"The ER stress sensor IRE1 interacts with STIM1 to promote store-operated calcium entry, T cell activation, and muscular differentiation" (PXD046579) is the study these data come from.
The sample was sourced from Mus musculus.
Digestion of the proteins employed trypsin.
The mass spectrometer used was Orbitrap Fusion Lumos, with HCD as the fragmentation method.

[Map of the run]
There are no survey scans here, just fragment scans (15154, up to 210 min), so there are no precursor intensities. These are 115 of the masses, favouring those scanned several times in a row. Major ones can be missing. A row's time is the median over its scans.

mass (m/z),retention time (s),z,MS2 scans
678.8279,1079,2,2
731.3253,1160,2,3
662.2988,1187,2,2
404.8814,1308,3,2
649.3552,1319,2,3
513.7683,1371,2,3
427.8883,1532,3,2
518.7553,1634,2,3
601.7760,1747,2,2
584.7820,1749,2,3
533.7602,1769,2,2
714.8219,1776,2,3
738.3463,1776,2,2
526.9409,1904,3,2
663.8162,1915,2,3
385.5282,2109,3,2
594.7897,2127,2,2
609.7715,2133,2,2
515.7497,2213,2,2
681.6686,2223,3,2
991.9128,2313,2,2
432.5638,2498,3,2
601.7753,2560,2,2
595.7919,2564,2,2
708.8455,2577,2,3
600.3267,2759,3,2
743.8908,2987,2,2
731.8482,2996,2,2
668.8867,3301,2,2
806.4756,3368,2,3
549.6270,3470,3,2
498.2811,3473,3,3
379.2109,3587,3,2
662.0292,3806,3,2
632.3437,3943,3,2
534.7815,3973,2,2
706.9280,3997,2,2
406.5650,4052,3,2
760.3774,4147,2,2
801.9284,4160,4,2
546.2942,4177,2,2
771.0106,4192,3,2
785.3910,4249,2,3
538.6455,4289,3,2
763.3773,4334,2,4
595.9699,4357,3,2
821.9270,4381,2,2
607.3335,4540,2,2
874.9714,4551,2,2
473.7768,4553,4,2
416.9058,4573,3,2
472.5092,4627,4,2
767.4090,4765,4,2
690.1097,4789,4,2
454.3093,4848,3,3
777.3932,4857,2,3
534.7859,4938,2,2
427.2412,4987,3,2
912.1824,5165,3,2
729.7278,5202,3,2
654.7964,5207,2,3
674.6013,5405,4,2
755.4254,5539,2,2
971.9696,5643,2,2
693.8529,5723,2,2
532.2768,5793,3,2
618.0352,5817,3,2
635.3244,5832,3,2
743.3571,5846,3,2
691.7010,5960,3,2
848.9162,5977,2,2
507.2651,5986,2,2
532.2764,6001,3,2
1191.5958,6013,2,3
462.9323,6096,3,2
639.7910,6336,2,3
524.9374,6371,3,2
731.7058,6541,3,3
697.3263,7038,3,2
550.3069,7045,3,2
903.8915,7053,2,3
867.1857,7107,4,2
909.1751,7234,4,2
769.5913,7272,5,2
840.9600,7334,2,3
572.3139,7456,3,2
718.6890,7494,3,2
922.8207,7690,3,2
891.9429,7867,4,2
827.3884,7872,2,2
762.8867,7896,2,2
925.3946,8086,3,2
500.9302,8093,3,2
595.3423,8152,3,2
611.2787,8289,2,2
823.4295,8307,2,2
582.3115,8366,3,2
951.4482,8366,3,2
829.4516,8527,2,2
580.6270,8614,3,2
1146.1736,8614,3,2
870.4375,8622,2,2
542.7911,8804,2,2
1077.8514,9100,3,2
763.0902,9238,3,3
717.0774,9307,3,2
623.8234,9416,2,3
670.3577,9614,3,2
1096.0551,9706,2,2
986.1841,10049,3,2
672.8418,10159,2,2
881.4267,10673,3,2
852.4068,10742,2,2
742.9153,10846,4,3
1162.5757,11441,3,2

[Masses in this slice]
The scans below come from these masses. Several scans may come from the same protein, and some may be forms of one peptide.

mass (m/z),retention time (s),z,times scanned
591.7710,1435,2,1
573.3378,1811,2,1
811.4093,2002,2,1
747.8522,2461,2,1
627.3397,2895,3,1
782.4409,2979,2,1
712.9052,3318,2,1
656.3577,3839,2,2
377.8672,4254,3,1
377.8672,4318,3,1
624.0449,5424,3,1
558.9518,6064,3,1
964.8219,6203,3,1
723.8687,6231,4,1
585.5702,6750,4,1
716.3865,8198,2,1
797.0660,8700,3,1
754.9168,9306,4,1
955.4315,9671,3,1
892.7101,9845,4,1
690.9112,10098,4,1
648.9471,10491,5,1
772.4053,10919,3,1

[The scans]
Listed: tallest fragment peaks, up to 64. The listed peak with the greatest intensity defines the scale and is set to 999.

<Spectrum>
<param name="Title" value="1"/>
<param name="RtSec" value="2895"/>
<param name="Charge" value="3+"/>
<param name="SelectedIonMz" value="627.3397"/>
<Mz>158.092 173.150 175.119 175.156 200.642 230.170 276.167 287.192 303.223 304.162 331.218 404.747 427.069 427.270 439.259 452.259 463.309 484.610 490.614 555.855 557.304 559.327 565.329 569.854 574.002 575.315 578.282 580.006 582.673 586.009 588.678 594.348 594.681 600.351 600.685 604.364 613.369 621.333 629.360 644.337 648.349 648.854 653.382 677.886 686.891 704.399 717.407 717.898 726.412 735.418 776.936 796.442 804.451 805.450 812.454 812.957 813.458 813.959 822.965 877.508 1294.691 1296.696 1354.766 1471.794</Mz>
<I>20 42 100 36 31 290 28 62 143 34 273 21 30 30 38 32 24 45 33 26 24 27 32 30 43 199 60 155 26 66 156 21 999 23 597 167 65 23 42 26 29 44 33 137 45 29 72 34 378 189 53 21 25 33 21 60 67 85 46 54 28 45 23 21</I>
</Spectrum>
Annotated peaks:
158.09	y1-17
175.12	y1
230.17	whole tag
276.17	y2
303.22	a1
331.22	b1
557.30	y5-18
565.33	y8-98^2
569.85	b6^2
575.32	y5
594.68	prec-98^3
604.36	b7-98^2
621.33	prec-18^3
629.36	y9-98^2
644.34	y6-98
653.38	b4
677.89	y10-98^2
726.41	y11-98^2
1354.77	y10-98
Interpretation: [+229.1629]-TPPQQK[+229.1629]S[+79.9663]PTTTR
Probability: 98%
From: DENN domain-containing protein 5B (Dennd5b, A2RSQ0)

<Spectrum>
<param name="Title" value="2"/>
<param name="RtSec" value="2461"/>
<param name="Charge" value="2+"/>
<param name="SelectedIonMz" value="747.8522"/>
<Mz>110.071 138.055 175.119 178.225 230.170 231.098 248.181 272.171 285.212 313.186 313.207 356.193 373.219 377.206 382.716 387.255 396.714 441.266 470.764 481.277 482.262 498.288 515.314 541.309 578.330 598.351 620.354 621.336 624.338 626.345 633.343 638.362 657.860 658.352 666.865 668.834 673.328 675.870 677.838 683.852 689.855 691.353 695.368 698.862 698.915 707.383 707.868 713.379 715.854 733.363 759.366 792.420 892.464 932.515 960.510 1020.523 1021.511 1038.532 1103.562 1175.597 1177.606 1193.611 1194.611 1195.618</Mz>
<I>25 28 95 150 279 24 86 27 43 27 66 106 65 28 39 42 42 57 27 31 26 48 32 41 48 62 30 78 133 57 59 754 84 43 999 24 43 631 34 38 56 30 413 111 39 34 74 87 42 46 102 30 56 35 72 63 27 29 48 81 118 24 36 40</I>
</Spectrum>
Annotated peaks:
175.12	y1
230.17	whole tag
356.19	y3-17
373.22	y3
377.21	b1
441.27	b2-64
498.29	b3-64
541.31	y5
620.35	y6-18
621.34	y6-17
626.35	b4-64
638.36	y6
698.86	prec-98^2
707.38	y7-98
715.85	prec-64^2
759.37	b5-98
892.46	y9-98
1020.52	y10-98
Interpretation: [+229.1629]-M[+15.9949]QGQS[+79.9663]PPAPTR
Probability: 99%
From: Cytoskeleton-associated protein 5 (Ckap5, A2AGT5)

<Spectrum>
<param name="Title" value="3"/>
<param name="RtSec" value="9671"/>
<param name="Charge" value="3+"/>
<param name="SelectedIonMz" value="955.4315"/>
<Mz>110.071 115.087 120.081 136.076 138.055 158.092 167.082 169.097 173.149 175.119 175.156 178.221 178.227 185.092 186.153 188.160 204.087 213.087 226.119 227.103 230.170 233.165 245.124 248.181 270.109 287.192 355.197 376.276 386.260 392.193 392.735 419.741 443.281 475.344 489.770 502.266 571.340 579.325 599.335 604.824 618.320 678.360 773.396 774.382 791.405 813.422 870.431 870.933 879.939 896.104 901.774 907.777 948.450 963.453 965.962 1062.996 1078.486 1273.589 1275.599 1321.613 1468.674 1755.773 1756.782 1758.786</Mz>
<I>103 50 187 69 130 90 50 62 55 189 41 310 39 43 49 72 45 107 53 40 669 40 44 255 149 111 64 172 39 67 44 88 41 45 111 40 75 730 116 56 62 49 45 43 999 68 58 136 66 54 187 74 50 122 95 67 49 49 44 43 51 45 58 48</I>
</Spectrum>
Annotated peaks:
120.08	immonium F
158.09	y1-17
175.12	y1
230.17	whole tag
245.12	y2-17
270.11	internal GDP
287.19	b1
392.19	y3-17
443.28	a3
571.34	a4
579.33	y5
599.34	b4
773.40	y7-18
774.38	y7-17
791.41	y7
963.45	y9
1078.49	y10
Interpretation: [+229.1629]-GPSQM[+15.9949]RAS[+79.9663]QEFLEDGDPDGLFSR
Probability: 85%
Also possible: [+229.1629]-GPS[+79.9663]QM[+15.9949]RASQEFLEDGDPDGLFSR, 5%
The site of the modification is ambiguous.
From: Zinc finger CCCH-type antiviral protein 1 (Zc3hav1, Q3UPF5)

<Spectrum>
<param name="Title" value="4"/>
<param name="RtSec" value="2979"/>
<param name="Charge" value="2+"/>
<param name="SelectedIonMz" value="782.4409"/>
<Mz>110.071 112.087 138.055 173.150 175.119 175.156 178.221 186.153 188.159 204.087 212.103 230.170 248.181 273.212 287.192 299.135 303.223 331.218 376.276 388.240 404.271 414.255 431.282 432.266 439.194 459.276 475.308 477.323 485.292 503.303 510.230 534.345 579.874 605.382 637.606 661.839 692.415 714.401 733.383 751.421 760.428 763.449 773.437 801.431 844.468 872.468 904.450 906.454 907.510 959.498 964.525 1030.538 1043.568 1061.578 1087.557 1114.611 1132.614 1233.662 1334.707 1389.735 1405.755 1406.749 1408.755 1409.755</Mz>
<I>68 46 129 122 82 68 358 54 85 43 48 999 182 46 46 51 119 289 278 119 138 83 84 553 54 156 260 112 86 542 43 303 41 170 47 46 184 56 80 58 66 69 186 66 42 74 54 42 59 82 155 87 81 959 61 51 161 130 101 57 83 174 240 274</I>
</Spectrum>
Annotated peaks:
212.10	internal PGG
230.17	whole tag
299.14	internal PGGS
303.22	a1
331.22	b1
376.28	y1
404.27	a2
414.26	b2-18
432.27	b2
475.31	a3
477.32	y2
485.29	b3-18
503.30	b3
534.35	y3
605.38	y4
692.42	y5
714.40	b6
763.45	y6
773.44	prec-18^2
801.43	b7
844.47	a8
872.47	b8
907.51	y8
959.50	b9
964.53	y9
1030.54	b10
1043.57	y10-18
1061.58	y10
1087.56	b11
1114.61	y11-18
1132.61	y11
1233.66	y12
Interpretation: [+229.1629]-TTAPGGSASAGTK[+229.1629]
Probability: 99%
From: Cytoskeleton-associated protein 5 (Ckap5, A2AGT5)

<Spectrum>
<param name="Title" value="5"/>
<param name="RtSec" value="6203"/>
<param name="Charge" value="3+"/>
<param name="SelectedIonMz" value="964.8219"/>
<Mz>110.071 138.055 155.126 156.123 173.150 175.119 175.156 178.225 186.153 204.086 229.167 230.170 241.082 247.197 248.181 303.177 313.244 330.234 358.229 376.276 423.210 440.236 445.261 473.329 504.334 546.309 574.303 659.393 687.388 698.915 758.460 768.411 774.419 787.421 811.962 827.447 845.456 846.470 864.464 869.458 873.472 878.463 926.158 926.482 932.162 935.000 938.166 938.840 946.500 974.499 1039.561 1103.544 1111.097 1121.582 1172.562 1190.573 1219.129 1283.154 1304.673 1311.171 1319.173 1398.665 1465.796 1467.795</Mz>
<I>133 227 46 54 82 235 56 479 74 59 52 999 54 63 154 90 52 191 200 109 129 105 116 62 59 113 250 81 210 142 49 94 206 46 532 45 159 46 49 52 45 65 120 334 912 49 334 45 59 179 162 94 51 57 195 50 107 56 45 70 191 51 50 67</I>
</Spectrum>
Annotated peaks:
110.07	immonium H
175.12	y1
230.17	whole tag
303.18	y2
330.23	a1
358.23	b1
423.21	y3-17
440.24	y3
445.26	b2
546.31	a3
574.30	b3
659.39	a4
687.39	b4
698.92	y10^2
768.41	y6
774.42	b5
811.96	y12^2
827.45	b6-18
845.46	b6
846.47	y13-98^2
869.46	y7
878.46	b12-98^2
926.48	y8
932.16	prec-98^3
935.00	b13-98^2
946.50	a7
974.50	b7
1039.56	y9
1103.54	b8
1111.10	y18-98^2
1121.58	b17-98^2
1172.56	b9-98
1219.13	y20-98^2
1398.67	b11-98
Interpretation: [+229.1629]-QSELSAEES[+79.9663]PEK[+229.1629]LGTSQLHQR
Probability: 99%
From: Coiled-coil domain-containing protein 93 (Ccdc93, Q7TQK5)

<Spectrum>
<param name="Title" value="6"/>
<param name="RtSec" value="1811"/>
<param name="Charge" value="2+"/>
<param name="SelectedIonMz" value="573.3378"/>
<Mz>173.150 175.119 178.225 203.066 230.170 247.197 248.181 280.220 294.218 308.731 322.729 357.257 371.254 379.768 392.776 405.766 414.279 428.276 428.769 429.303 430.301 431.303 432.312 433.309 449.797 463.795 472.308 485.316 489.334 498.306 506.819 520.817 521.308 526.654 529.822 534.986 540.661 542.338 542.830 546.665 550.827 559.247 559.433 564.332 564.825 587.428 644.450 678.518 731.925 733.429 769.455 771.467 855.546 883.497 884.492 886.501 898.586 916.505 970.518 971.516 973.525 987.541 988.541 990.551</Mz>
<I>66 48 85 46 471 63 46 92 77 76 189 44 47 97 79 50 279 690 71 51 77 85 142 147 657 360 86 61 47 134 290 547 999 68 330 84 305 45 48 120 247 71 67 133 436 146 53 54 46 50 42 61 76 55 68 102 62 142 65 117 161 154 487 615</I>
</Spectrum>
Annotated peaks:
203.07	y2-17
230.17	whole tag
428.28	b4^2
463.80	b5^2
520.82	b6^2
559.25	y6
559.43	a1
564.33	prec-18^2
564.83	prec-17^2
587.43	b1
644.45	b2
855.55	b4
Interpretation: [+229.1629]-K[+229.1629]GPNANS
Probability: 99%
From: Ubiquitin-like FUBI-ribosomal protein eS30 fusion protein (Fau, P62862)

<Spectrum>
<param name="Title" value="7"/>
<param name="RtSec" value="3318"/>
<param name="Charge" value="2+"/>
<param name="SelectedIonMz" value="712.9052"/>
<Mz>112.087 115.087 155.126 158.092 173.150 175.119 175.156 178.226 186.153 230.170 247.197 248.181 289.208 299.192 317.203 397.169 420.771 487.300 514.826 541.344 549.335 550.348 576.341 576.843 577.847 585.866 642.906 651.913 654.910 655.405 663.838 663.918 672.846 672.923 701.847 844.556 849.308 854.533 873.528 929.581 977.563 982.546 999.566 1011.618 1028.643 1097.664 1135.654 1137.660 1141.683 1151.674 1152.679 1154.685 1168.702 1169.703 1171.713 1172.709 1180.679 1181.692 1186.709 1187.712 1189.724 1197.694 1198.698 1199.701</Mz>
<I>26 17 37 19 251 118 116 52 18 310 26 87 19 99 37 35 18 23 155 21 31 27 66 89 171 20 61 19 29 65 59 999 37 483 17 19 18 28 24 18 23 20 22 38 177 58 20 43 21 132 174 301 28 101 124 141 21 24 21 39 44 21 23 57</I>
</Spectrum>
Annotated peaks:
112.09	immonium R-17
158.09	y1-17
175.12	y1
230.17	whole tag
397.17	b1
420.77	b4-98^2
487.30	y5
514.83	y8^2
541.34	b7-98^2
663.92	prec-98^2
844.56	y6
1011.62	y8-17
1028.64	y8
Interpretation: [+229.1629]-S[+79.9663]PSK[+229.1629]AVAAR
Probability: 99%
From: Protein transport protein Sec61 subunit beta (Sec61b, Q9CQS8)

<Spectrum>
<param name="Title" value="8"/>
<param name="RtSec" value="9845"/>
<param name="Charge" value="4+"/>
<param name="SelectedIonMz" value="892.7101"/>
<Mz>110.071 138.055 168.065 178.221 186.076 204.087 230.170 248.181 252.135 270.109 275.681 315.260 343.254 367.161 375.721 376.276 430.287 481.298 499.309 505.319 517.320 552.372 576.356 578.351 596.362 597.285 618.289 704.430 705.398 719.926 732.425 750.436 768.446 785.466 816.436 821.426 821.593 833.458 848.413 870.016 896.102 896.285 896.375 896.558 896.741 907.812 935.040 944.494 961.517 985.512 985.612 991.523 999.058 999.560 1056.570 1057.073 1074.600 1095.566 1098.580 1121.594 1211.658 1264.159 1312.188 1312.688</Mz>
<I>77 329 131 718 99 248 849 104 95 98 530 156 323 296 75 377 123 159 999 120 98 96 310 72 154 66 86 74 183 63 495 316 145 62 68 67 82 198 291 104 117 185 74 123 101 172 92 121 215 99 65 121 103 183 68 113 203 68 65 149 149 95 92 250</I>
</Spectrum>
Annotated peaks:
110.07	immonium H
230.17	whole tag
252.14	internal PPG
270.11	internal PGD
315.26	a1
343.25	b1
367.16	internal PPGD
376.28	y1
430.29	b2
499.31	b3-98
505.32	y2
576.36	y3
596.36	b4-98
597.29	b3
705.40	y4
750.44	b6-98
816.44	y5-17
833.46	y5
848.41	b6
870.02	y11^2
944.49	y6-17
961.52	y6
999.06	y13^2
999.56	y13^2 M+1
1056.57	y14^2
1057.07	y14^2 M+1
1074.60	y7
1211.66	y8
1312.19	y19^2
1312.69	y19^2 M+1
Interpretation: [+229.1629]-ISS[+79.9663]PPGPPGDLEDEEGLK[+229.1629]HLQQEAEK[+229.1629]
Probability: 98%
From: GRB10-interacting GYF protein 1 (Gigyf1, Q99MR1)

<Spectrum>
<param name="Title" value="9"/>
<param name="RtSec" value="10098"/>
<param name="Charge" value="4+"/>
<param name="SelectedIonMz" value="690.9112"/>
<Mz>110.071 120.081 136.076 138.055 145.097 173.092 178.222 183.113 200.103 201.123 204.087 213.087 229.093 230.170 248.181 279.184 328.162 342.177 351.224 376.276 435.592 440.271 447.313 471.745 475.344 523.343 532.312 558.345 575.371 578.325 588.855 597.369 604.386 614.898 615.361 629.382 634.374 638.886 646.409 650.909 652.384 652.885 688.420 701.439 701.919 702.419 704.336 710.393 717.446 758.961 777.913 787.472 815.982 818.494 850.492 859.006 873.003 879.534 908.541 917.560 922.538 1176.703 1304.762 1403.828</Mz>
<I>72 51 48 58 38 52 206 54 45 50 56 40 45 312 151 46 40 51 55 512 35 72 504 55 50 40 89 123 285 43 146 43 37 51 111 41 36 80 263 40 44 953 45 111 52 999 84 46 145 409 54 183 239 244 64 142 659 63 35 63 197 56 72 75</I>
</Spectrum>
Annotated peaks:
136.08	immonium Y
145.10	internal TA-28
173.09	internal TA
183.11	internal SL-18
200.10	internal AQ
201.12	internal SL
229.09	internal GGN
230.17	whole tag
328.16	internal GGNV
342.18	internal IGGN
376.28	y1
440.27	b3^2
447.31	y2
532.31	b5^2
558.35	y3-17
575.37	y3
588.86	b6^2
629.38	y4-17
646.41	y4
652.89	b7^2
702.42	b8^2
717.45	y5
758.96	b9^2
787.47	b10^2
815.98	b11^2
818.49	y6
873.00	b12^2
879.53	b3
917.56	y7
922.54	b13^2
1176.70	b6
1304.76	b7
1403.83	b8
Interpretation: [+229.1629]-EK[+229.1629]YPSLQVIGGNVVTAAQAK[+229.1629]
Probability: 98%
From: Inosine-5'-monophosphate dehydrogenase 2 (Impdh2, P24547)

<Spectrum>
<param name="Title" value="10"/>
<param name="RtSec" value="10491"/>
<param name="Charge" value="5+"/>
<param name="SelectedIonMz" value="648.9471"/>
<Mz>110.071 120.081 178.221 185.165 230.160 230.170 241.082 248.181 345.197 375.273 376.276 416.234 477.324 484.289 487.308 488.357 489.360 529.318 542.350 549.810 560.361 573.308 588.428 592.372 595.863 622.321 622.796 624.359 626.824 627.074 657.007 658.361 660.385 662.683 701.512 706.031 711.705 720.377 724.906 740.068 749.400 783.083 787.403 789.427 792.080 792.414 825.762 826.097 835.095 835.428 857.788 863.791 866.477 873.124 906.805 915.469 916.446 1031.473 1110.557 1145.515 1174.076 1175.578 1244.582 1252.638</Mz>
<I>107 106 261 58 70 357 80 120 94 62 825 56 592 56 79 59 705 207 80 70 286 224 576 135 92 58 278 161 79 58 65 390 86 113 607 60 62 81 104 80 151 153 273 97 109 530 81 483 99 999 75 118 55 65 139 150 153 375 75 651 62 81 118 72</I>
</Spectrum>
Annotated peaks:
110.07	immonium H
120.08	immonium F
230.16	y2-18^2
230.17	whole tag
345.20	b1
376.28	y1
477.32	y2
560.36	y3-64
573.31	b3
595.86	b6^2
624.36	y3
660.39	b7^2
662.68	b12^3
711.71	b13^3
720.38	b4
724.91	b8^2
749.40	b14^3
789.43	b9^2
792.41	b15^3
835.43	b16^3
873.12	b17^3
915.47	b11^2
1252.64	b16^2
Interpretation: [+229.1629]-DIDFLK[+229.1629]EEEHDRFLEEIM[+15.9949]TK[+229.1629]
Probability: 99%
From: Inosine-5'-monophosphate dehydrogenase 2 (Impdh2, P24547)

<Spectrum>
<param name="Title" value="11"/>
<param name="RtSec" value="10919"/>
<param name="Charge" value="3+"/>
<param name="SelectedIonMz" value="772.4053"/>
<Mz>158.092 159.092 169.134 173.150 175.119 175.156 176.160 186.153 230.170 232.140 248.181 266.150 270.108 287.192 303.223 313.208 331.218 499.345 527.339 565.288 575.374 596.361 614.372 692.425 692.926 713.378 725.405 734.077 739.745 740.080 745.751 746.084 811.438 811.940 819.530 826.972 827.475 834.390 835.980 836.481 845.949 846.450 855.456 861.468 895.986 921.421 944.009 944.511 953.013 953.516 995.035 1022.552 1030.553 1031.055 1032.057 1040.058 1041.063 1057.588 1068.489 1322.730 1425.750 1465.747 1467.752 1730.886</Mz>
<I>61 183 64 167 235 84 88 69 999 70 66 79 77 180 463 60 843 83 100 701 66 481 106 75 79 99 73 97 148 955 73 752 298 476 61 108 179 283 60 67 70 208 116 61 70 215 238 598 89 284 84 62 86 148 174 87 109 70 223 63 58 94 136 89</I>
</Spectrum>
Annotated peaks:
158.09	y1-17
159.09	immonium W
175.12	y1
230.17	whole tag
232.14	y2
270.11	internal PGD
303.22	a1
331.22	b1
499.35	a3
527.34	b3
565.29	y4
575.37	b7-98^2
596.36	b4-98
692.43	b9-98^2
692.93	b9-98^2 M+1
713.38	y10^2
739.75	prec-98^3
811.44	y12^2
811.94	y12^2 M+1
826.97	b12-98^2
827.48	b12-98^2 M+1
834.39	y7
845.95	y13-98^2
921.42	y8
944.01	y15-98^2
1068.49	y9
1425.75	y10
Interpretation: [+229.1629]-TPVS[+79.9663]PVK[+229.1629]FSPGDFWGR
Probability: 99%
From: Ribosomal protein S6 kinase beta-1 (Rps6kb1, Q8BSK8)

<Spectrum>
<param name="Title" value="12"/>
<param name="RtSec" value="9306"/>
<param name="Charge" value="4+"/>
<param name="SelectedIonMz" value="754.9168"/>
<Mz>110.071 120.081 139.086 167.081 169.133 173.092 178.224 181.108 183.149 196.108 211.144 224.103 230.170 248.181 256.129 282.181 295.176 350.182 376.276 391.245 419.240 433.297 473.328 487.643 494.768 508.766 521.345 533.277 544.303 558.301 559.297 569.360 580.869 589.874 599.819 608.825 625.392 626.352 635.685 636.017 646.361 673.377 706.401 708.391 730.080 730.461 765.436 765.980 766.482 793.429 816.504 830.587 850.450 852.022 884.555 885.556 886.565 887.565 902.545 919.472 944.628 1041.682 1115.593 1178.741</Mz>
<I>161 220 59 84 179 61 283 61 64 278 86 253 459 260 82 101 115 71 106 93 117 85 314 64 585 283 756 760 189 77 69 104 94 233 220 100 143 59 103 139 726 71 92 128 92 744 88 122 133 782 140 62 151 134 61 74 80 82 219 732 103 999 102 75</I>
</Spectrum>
Annotated peaks:
110.07	immonium H
120.08	immonium F
173.09	internal TA
183.15	internal PL-28
211.14	internal PL
230.17	whole tag
282.18	internal APL
376.28	y1
419.24	internal PLAH
473.33	y2
521.35	y5^2
533.28	b3
569.36	internal PNK[+229.1629]
589.87	y6^2
625.39	y7^2
646.36	b4
730.46	y9^2
765.44	a5
765.98	y10^2
766.48	y10^2 M+1
793.43	b5
816.50	y11^2
830.59	y3
850.45	b6
852.02	y12^2
902.55	y13^2
919.47	b7-98
944.63	y4
1041.68	y5
1115.59	b9-98
1178.74	y6
Interpretation: [+229.1629]-TSDIFGS[+79.9663]PVTATAPLAHPNK[+229.1629]PK[+229.1629]
Probability: 99%
From: Jupiter microtubule associated homolog 2 (Jpt2, Q6PGH2)

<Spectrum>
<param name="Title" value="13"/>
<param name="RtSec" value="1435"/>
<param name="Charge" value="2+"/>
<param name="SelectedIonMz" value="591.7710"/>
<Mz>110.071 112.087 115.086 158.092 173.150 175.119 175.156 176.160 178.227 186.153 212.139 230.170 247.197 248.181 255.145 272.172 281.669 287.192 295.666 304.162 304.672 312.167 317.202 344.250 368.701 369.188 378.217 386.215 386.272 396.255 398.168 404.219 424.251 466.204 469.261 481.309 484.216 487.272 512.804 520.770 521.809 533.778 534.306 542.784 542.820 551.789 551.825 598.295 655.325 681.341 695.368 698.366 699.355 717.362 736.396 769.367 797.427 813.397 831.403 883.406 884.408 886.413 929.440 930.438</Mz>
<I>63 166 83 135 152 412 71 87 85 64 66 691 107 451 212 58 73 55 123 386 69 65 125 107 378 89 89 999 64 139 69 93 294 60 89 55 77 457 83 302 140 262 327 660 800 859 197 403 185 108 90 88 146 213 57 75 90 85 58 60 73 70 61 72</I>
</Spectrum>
Annotated peaks:
112.09	immonium R-17
158.09	y1-17
175.12	y1
230.17	whole tag
255.15	y2-17
272.17	y2
312.17	y3-17
317.20	b1
369.19	y4-17
386.22	y4
484.22	y5-17
487.27	b3-98
542.78	prec-98^2
598.30	y6
699.36	b5-98
813.40	b7-98
Interpretation: [+229.1629]-STS[+79.9663]PDGGPR
Probability: 90%
Also possible: [+229.1629]-ST[+79.9663]SPDGGPR, 10%
The site of the modification is ambiguous.
From: GRB10-interacting GYF protein 1 (Gigyf1, Q99MR1)

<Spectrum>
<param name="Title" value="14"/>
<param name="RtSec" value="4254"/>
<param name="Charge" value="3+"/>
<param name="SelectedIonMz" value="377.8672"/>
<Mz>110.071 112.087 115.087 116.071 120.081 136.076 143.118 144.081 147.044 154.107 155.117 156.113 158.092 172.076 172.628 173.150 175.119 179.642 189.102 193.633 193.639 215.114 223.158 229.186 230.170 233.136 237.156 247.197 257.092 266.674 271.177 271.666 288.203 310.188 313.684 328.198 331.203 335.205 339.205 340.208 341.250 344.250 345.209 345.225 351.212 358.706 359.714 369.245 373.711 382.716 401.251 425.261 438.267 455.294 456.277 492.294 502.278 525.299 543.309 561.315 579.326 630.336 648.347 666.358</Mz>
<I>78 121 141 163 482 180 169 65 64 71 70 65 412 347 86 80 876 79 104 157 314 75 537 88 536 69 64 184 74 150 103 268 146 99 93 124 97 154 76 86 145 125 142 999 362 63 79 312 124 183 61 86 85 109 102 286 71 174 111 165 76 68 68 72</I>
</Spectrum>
Annotated peaks:
112.09	immonium R-17
120.08	immonium F
158.09	y1-17
175.12	y1
193.64	b1^2
230.17	whole tag
237.16	b2^2
271.18	y2-17
271.67	b3-98^2
288.20	y2
328.20	y3-17
345.21	prec-98^3
345.23	y3
373.71	b5-98^2
455.29	b2-18
456.28	b2-17
492.29	y4
561.32	y5-98
648.35	y6-98
Interpretation: [+229.1629]-RSS[+79.9663]FGLR
Probability: 75%
Also possible: [+229.1629]-RS[+79.9663]SFGLR, 25%
The site of the modification is ambiguous.
From: Cell division cycle-associated 7-like protein (Cdca7l, Q922M5)

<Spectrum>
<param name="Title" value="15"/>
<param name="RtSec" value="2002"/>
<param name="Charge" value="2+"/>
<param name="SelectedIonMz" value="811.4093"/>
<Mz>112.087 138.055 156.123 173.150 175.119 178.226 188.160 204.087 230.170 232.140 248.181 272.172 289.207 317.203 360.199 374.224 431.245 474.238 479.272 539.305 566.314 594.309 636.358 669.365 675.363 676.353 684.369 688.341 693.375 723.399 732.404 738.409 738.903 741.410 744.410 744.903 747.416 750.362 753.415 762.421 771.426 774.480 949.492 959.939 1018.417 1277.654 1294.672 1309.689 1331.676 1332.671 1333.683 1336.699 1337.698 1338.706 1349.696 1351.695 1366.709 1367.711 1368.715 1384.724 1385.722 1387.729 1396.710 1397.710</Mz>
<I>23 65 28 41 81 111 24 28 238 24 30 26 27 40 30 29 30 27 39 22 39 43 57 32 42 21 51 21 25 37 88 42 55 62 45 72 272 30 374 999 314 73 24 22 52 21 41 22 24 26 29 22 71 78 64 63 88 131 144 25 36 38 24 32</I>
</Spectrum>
Annotated peaks:
112.09	immonium R-17
175.12	y1
230.17	whole tag
232.14	y2
289.21	a1
317.20	b1
360.20	y3
374.22	b2
431.25	b3
566.31	a4
594.31	b4
675.36	b10-98^2
750.36	b6-98
762.42	prec-98^2
774.48	y5
Interpretation: [+229.1629]-SGGYSS[+79.9663]GK[+229.1629]QGR
Probability: 60%
Also possible: [+229.1629]-SGGYS[+79.9663]SGK[+229.1629]QGR, 40%
The site of the modification is ambiguous.
From: Protein disulfide-isomerase A6 (Pdia6, Q922R8)

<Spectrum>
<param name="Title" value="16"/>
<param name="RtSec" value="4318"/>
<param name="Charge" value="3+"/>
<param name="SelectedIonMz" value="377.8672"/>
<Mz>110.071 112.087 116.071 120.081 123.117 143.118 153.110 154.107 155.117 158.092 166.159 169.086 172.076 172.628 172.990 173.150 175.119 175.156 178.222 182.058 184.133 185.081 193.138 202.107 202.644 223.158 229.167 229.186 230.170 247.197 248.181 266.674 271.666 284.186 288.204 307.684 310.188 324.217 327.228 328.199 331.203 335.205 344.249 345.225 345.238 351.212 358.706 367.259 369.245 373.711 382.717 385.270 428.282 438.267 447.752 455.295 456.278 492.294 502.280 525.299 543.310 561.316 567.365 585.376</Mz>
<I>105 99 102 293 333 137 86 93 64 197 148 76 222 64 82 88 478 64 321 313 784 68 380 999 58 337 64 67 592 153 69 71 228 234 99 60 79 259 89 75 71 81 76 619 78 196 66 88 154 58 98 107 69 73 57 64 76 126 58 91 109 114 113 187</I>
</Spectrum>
Annotated peaks:
112.09	immonium R-17
120.08	immonium F
158.09	y1-17
175.12	y1
230.17	whole tag
271.67	b3-98^2
288.20	y2
328.20	y3-17
345.23	y3
373.71	b5-98^2
455.30	b2-18
456.28	b2-17
492.29	y4
561.32	y5-98
Interpretation: [+229.1629]-RSS[+79.9663]FGLR
Probability: 80%
Also possible: [+229.1629]-RS[+79.9663]SFGLR, 15%
The site of the modification is ambiguous.
From: Cell division cycle-associated 7-like protein (Cdca7l, Q922M5)

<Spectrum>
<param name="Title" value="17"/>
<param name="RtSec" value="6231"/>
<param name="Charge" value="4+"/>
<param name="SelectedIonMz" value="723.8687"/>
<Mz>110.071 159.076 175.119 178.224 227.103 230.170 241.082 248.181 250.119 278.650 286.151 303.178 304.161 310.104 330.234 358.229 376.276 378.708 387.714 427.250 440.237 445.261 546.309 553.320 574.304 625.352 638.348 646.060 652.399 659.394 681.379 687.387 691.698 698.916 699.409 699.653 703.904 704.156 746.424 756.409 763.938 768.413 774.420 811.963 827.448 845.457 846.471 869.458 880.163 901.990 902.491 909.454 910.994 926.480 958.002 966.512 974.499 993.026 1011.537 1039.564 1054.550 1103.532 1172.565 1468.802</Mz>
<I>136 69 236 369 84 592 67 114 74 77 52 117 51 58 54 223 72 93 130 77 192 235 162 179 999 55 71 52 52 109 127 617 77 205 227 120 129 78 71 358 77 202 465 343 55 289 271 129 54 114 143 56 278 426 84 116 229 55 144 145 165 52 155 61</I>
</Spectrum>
The same neutral mass as scan 5, at another charge and at about the same time. Recurring here: that scan's y2, y3, y6, y7, y8, y9, y10^2 and y12^2.
Annotated peaks:
110.07	immonium H
159.08	internal SA
175.12	y1
227.10	internal PE
230.17	whole tag
286.15	y2-17
303.18	y2
330.23	a1
358.23	b1
427.25	b2-18
440.24	y3
445.26	b2
546.31	a3
553.32	y4
574.30	b3
659.39	a4
681.38	y5
687.39	b4
698.92	y10^2
746.42	a5
756.41	b5-18
768.41	y6
774.42	b5
811.96	y12^2
827.45	b6-18
845.46	b6
846.47	y13-98^2
869.46	y7
909.45	y8-17
910.99	y14-98^2
926.48	y8
974.50	b7
1039.56	y9
1054.55	y17-98^2
1103.53	b8
1172.57	b9-98
Interpretation: [+229.1629]-QSELSAEES[+79.9663]PEK[+229.1629]LGTSQLHQR
Probability: 99%
From: Coiled-coil domain-containing protein 93 (Ccdc93, Q7TQK5)

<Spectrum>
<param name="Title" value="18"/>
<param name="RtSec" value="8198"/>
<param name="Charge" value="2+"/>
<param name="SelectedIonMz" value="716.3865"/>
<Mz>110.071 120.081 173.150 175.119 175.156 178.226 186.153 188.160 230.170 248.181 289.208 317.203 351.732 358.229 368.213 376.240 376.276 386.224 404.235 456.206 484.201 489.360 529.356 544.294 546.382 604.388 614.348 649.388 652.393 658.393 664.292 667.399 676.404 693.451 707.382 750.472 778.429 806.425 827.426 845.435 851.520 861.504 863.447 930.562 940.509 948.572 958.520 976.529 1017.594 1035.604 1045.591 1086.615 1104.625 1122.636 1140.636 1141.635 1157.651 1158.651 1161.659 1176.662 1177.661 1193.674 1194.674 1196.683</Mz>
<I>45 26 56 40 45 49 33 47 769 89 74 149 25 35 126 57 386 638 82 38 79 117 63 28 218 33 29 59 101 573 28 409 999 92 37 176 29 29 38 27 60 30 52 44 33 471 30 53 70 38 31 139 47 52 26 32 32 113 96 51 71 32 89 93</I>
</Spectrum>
Annotated peaks:
120.08	immonium F
230.17	whole tag
289.21	a1
317.20	b1
376.28	y1
386.22	b2-98
456.21	a2
484.20	b2
489.36	y2
529.36	y3-17
546.38	y3
664.29	b4-18
667.40	prec-98^2
693.45	y4
707.38	prec-18^2
750.47	y5
845.44	b7-98
851.52	y6
930.56	y7-18
948.57	y7
958.52	b8-98
1017.59	y8-98
Interpretation: [+229.1629]-SS[+79.9663]PTGFGIK[+229.1629]
Probability: 99%
From: Zinc finger CCCH-type antiviral protein 1 (Zc3hav1, Q3UPF5)

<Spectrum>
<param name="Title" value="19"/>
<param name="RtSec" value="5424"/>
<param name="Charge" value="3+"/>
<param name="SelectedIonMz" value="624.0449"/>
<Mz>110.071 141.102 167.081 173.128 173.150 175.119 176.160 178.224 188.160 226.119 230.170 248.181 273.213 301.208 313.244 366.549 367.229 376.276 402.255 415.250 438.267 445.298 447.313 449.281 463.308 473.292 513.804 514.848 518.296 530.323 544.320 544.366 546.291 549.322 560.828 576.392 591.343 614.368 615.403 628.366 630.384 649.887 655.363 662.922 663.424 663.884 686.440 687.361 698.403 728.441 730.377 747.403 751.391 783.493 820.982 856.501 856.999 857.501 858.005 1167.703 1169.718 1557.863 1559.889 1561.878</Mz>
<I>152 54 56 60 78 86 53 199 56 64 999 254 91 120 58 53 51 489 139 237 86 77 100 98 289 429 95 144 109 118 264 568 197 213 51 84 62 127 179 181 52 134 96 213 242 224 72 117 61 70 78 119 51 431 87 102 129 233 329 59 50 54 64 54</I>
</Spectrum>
Annotated peaks:
230.17	whole tag
273.21	a1
301.21	b1
376.28	y1
415.25	b2
447.31	y2
518.30	a3
544.32	b6^2
544.37	y3
546.29	b3
615.40	y4
628.37	b8^2
662.92	y9^2
663.42	y9^2 M+1
663.88	b9^2
686.44	y5
728.44	y10^2
730.38	b5
783.49	y6
Interpretation: [+229.1629]-ANMPSK[+229.1629]PAAPAK[+229.1629]
Probability: 99%
From: Cytoskeleton-associated protein 5 (Ckap5, A2AGT5)

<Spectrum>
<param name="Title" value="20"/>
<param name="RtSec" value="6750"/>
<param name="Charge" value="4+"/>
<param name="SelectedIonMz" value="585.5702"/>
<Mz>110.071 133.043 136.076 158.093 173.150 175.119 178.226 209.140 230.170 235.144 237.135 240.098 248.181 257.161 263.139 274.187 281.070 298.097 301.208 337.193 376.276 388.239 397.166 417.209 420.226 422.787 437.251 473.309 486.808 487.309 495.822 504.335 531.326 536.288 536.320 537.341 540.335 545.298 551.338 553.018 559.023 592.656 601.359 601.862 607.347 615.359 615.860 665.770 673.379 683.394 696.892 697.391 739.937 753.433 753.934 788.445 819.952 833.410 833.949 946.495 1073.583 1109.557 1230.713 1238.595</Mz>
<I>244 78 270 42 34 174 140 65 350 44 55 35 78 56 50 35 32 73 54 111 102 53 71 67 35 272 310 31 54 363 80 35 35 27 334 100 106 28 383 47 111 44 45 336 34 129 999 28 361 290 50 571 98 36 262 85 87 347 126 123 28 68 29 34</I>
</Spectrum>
Annotated peaks:
110.07	immonium H
133.04	immonium C(cam)
136.08	immonium Y
158.09	y1-17
175.12	y1
209.14	internal HV-28
230.17	whole tag
235.14	internal VY-28
237.14	internal HV
257.16	y2-17
263.14	internal VY
274.19	y2
298.10	internal C[+57.0215]H
301.21	b1
337.19	y5^2
388.24	b2
397.17	internal C[+57.0215]HV
417.21	y6^2
420.23	y3-17
422.79	b4^2
437.25	y3
487.31	b3
536.32	y4
551.34	b6^2
607.35	b7-17^2
615.86	b7^2
673.38	y5
697.39	b8^2
753.93	b9^2
833.41	y6
833.95	b10^2
946.50	y7
1109.56	y8
1230.71	b7
1238.60	y9
Interpretation: [+229.1629]-ASVK[+229.1629]EQEYLC[+57.0215]HVYVR
Probability: 99%
From: Synaptobrevin homolog YKT6 (Ykt6, Q9CQW1)

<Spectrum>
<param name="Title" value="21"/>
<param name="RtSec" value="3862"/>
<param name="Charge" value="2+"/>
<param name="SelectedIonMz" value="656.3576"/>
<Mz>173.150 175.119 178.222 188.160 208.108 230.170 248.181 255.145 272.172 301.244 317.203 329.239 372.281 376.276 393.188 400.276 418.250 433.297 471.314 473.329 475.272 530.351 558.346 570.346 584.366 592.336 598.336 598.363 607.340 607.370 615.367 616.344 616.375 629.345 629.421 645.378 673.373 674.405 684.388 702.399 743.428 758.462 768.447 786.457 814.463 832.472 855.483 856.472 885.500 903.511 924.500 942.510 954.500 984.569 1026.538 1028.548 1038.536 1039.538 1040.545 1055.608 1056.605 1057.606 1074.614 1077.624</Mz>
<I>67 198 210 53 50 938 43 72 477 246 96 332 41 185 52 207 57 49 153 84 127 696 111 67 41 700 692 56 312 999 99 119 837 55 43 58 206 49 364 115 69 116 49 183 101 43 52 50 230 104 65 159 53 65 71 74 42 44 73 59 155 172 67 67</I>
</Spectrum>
Annotated peaks:
230.17	whole tag
301.24	a1
329.24	b1
372.28	a2
376.28	y1
400.28	b2
433.30	y2
471.31	b3
530.35	y3
558.35	b4
607.37	prec-98^2
615.37	b5
684.39	b6-98
743.43	y6-98
814.46	y7-98
885.50	y8-98
Interpretation: [+229.1629]-VAASGS[+79.9663]PGK[+229.1629]
Probability: 98%
From: Zinc finger CCCH-type antiviral protein 1 (Zc3hav1, Q3UPF5)

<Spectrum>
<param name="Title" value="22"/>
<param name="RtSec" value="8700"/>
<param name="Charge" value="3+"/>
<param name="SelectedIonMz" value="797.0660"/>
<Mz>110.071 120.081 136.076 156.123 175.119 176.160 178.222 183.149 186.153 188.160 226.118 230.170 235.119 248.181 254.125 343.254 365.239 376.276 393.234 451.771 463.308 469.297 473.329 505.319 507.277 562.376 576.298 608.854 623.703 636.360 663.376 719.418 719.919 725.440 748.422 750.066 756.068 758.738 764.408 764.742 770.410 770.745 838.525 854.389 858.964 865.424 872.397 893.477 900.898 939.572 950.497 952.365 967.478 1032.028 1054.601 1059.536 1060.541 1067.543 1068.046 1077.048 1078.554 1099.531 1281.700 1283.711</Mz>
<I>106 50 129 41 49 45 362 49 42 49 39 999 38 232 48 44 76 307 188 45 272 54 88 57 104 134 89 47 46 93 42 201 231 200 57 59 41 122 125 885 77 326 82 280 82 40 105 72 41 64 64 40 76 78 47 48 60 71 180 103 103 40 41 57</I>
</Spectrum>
Annotated peaks:
136.08	immonium Y
230.17	whole tag
365.24	a1
376.28	y1
393.23	b1
463.31	y2
507.28	b2
562.38	y3
576.30	b3-98
719.42	y10^2
719.92	y10^2 M+1
725.44	y4
764.41	prec-98^3
838.53	y5
854.39	b5-98
865.42	b12-98^2
939.57	y6
952.37	b5
967.48	b6-98
1054.60	y7
Interpretation: [+229.1629]-YNS[+79.9663]YDINRDTLYVSK[+229.1629]
Probability: 99%
From: DENN domain-containing protein 5B (Dennd5b, A2RSQ0)

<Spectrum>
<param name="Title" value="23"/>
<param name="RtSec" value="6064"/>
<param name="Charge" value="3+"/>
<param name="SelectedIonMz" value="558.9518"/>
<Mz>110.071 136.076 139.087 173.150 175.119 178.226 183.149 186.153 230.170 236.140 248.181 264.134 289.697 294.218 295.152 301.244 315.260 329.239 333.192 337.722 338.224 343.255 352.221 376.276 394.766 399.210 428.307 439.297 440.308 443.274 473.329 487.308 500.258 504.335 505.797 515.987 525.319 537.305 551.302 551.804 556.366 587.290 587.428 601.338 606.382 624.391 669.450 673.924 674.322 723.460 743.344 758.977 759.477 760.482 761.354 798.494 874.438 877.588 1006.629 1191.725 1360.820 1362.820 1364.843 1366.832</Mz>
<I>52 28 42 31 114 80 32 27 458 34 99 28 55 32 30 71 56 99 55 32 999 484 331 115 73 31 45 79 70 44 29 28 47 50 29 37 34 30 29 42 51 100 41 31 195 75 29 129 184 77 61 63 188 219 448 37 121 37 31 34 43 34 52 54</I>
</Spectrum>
Annotated peaks:
110.07	immonium H
175.12	y1
230.17	whole tag
295.15	y2-17
315.26	a1
343.26	b1
399.21	y3
440.31	b2
500.26	y4
587.29	y5
606.38	b4-98
674.32	y6
743.34	y7-18
761.35	y7
874.44	y8
Interpretation: [+229.1629]-LPPS[+79.9663]PLSSSTSHR
Probability: 99%
From: Zinc finger CCCH-type antiviral protein 1 (Zc3hav1, Q3UPF5)

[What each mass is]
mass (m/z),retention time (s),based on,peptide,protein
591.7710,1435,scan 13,[+229.1629]-STS[+79.9663]PDGGPR (site uncertain),Gigyf1
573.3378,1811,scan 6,[+229.1629]-K[+229.1629]GPNANS,Fau
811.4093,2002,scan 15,[+229.1629]-SGGYSS[+79.9663]GK[+229.1629]QGR (site uncertain),Pdia6
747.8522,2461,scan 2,[+229.1629]-M[+15.9949]QGQS[+79.9663]PPAPTR,Ckap5
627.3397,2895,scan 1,[+229.1629]-TPPQQK[+229.1629]S[+79.9663]PTTTR,Dennd5b
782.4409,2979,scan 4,[+229.1629]-TTAPGGSASAGTK[+229.1629],Ckap5
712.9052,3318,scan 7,[+229.1629]-S[+79.9663]PSK[+229.1629]AVAAR,Sec61b
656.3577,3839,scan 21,[+229.1629]-VAASGS[+79.9663]PGK[+229.1629],Zc3hav1
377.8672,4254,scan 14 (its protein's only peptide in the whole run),[+229.1629]-RSS[+79.9663]FGLR (site uncertain),Cdca7l (rests on one peptide)
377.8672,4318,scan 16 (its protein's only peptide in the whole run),[+229.1629]-RSS[+79.9663]FGLR (site uncertain),Cdca7l (rests on one peptide)
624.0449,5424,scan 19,[+229.1629]-ANMPSK[+229.1629]PAAPAK[+229.1629],Ckap5
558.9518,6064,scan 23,[+229.1629]-LPPS[+79.9663]PLSSSTSHR,Zc3hav1
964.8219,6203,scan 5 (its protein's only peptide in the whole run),[+229.1629]-QSELSAEES[+79.9663]PEK[+229.1629]LGTSQLHQR,Ccdc93 (rests on one peptide)
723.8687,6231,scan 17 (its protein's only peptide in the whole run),[+229.1629]-QSELSAEES[+79.9663]PEK[+229.1629]LGTSQLHQR,Ccdc93 (rests on one peptide)
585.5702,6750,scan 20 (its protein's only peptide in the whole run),[+229.1629]-ASVK[+229.1629]EQEYLC[+57.0215]HVYVR,Ykt6 (rests on one peptide)
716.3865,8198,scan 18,[+229.1629]-SS[+79.9663]PTGFGIK[+229.1629],Zc3hav1
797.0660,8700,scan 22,[+229.1629]-YNS[+79.9663]YDINRDTLYVSK[+229.1629],Dennd5b
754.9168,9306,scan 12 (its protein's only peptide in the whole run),[+229.1629]-TSDIFGS[+79.9663]PVTATAPLAHPNK[+229.1629]PK[+229.1629],Jpt2 (rests on one peptide)
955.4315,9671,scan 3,[+229.1629]-GPSQM[+15.9949]RAS[+79.9663]QEFLEDGDPDGLFSR (site uncertain),Zc3hav1
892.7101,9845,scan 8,[+229.1629]-ISS[+79.9663]PPGPPGDLEDEEGLK[+229.1629]HLQQEAEK[+229.1629],Gigyf1
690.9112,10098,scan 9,[+229.1629]-EK[+229.1629]YPSLQVIGGNVVTAAQAK[+229.1629],Impdh2
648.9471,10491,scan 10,[+229.1629]-DIDFLK[+229.1629]EEEHDRFLEEIM[+15.9949]TK[+229.1629],Impdh2
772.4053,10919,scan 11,[+229.1629]-TPVS[+79.9663]PVK[+229.1629]FSPGDFWGR,Rps6kb1

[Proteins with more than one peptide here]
- Scans 1 and 22: 2 peptides of DENN domain-containing protein 5B (Dennd5b, A2RSQ0). These scans cover residues 176-190 and 1062-1073 of its 1274 residues.
- Scans 2, 4 and 19: 3 peptides of Cytoskeleton-associated protein 5 (Ckap5, A2AGT5). These scans cover residues 560-572, 812-822 and 1078-1089 of its 2032 residues.
- Scans 3, 18, 21 and 23: 4 peptides of Zinc finger CCCH-type antiviral protein 1 (Zc3hav1, Q3UPF5). These scans cover residues 317-339, 489-497 and 535-556 of its 946 residues.
- Scans 8 and 13: 2 peptides of GRB10-interacting GYF protein 1 (Gigyf1, Q99MR1). These scans cover residues 226-234 and 411-436 of its 1044 residues.
- Scans 9 and 10: 2 peptides of Inosine-5'-monophosphate dehydrogenase 2 (Impdh2, P24547). These scans cover residues 162-181 and 292-311 of its 514 residues.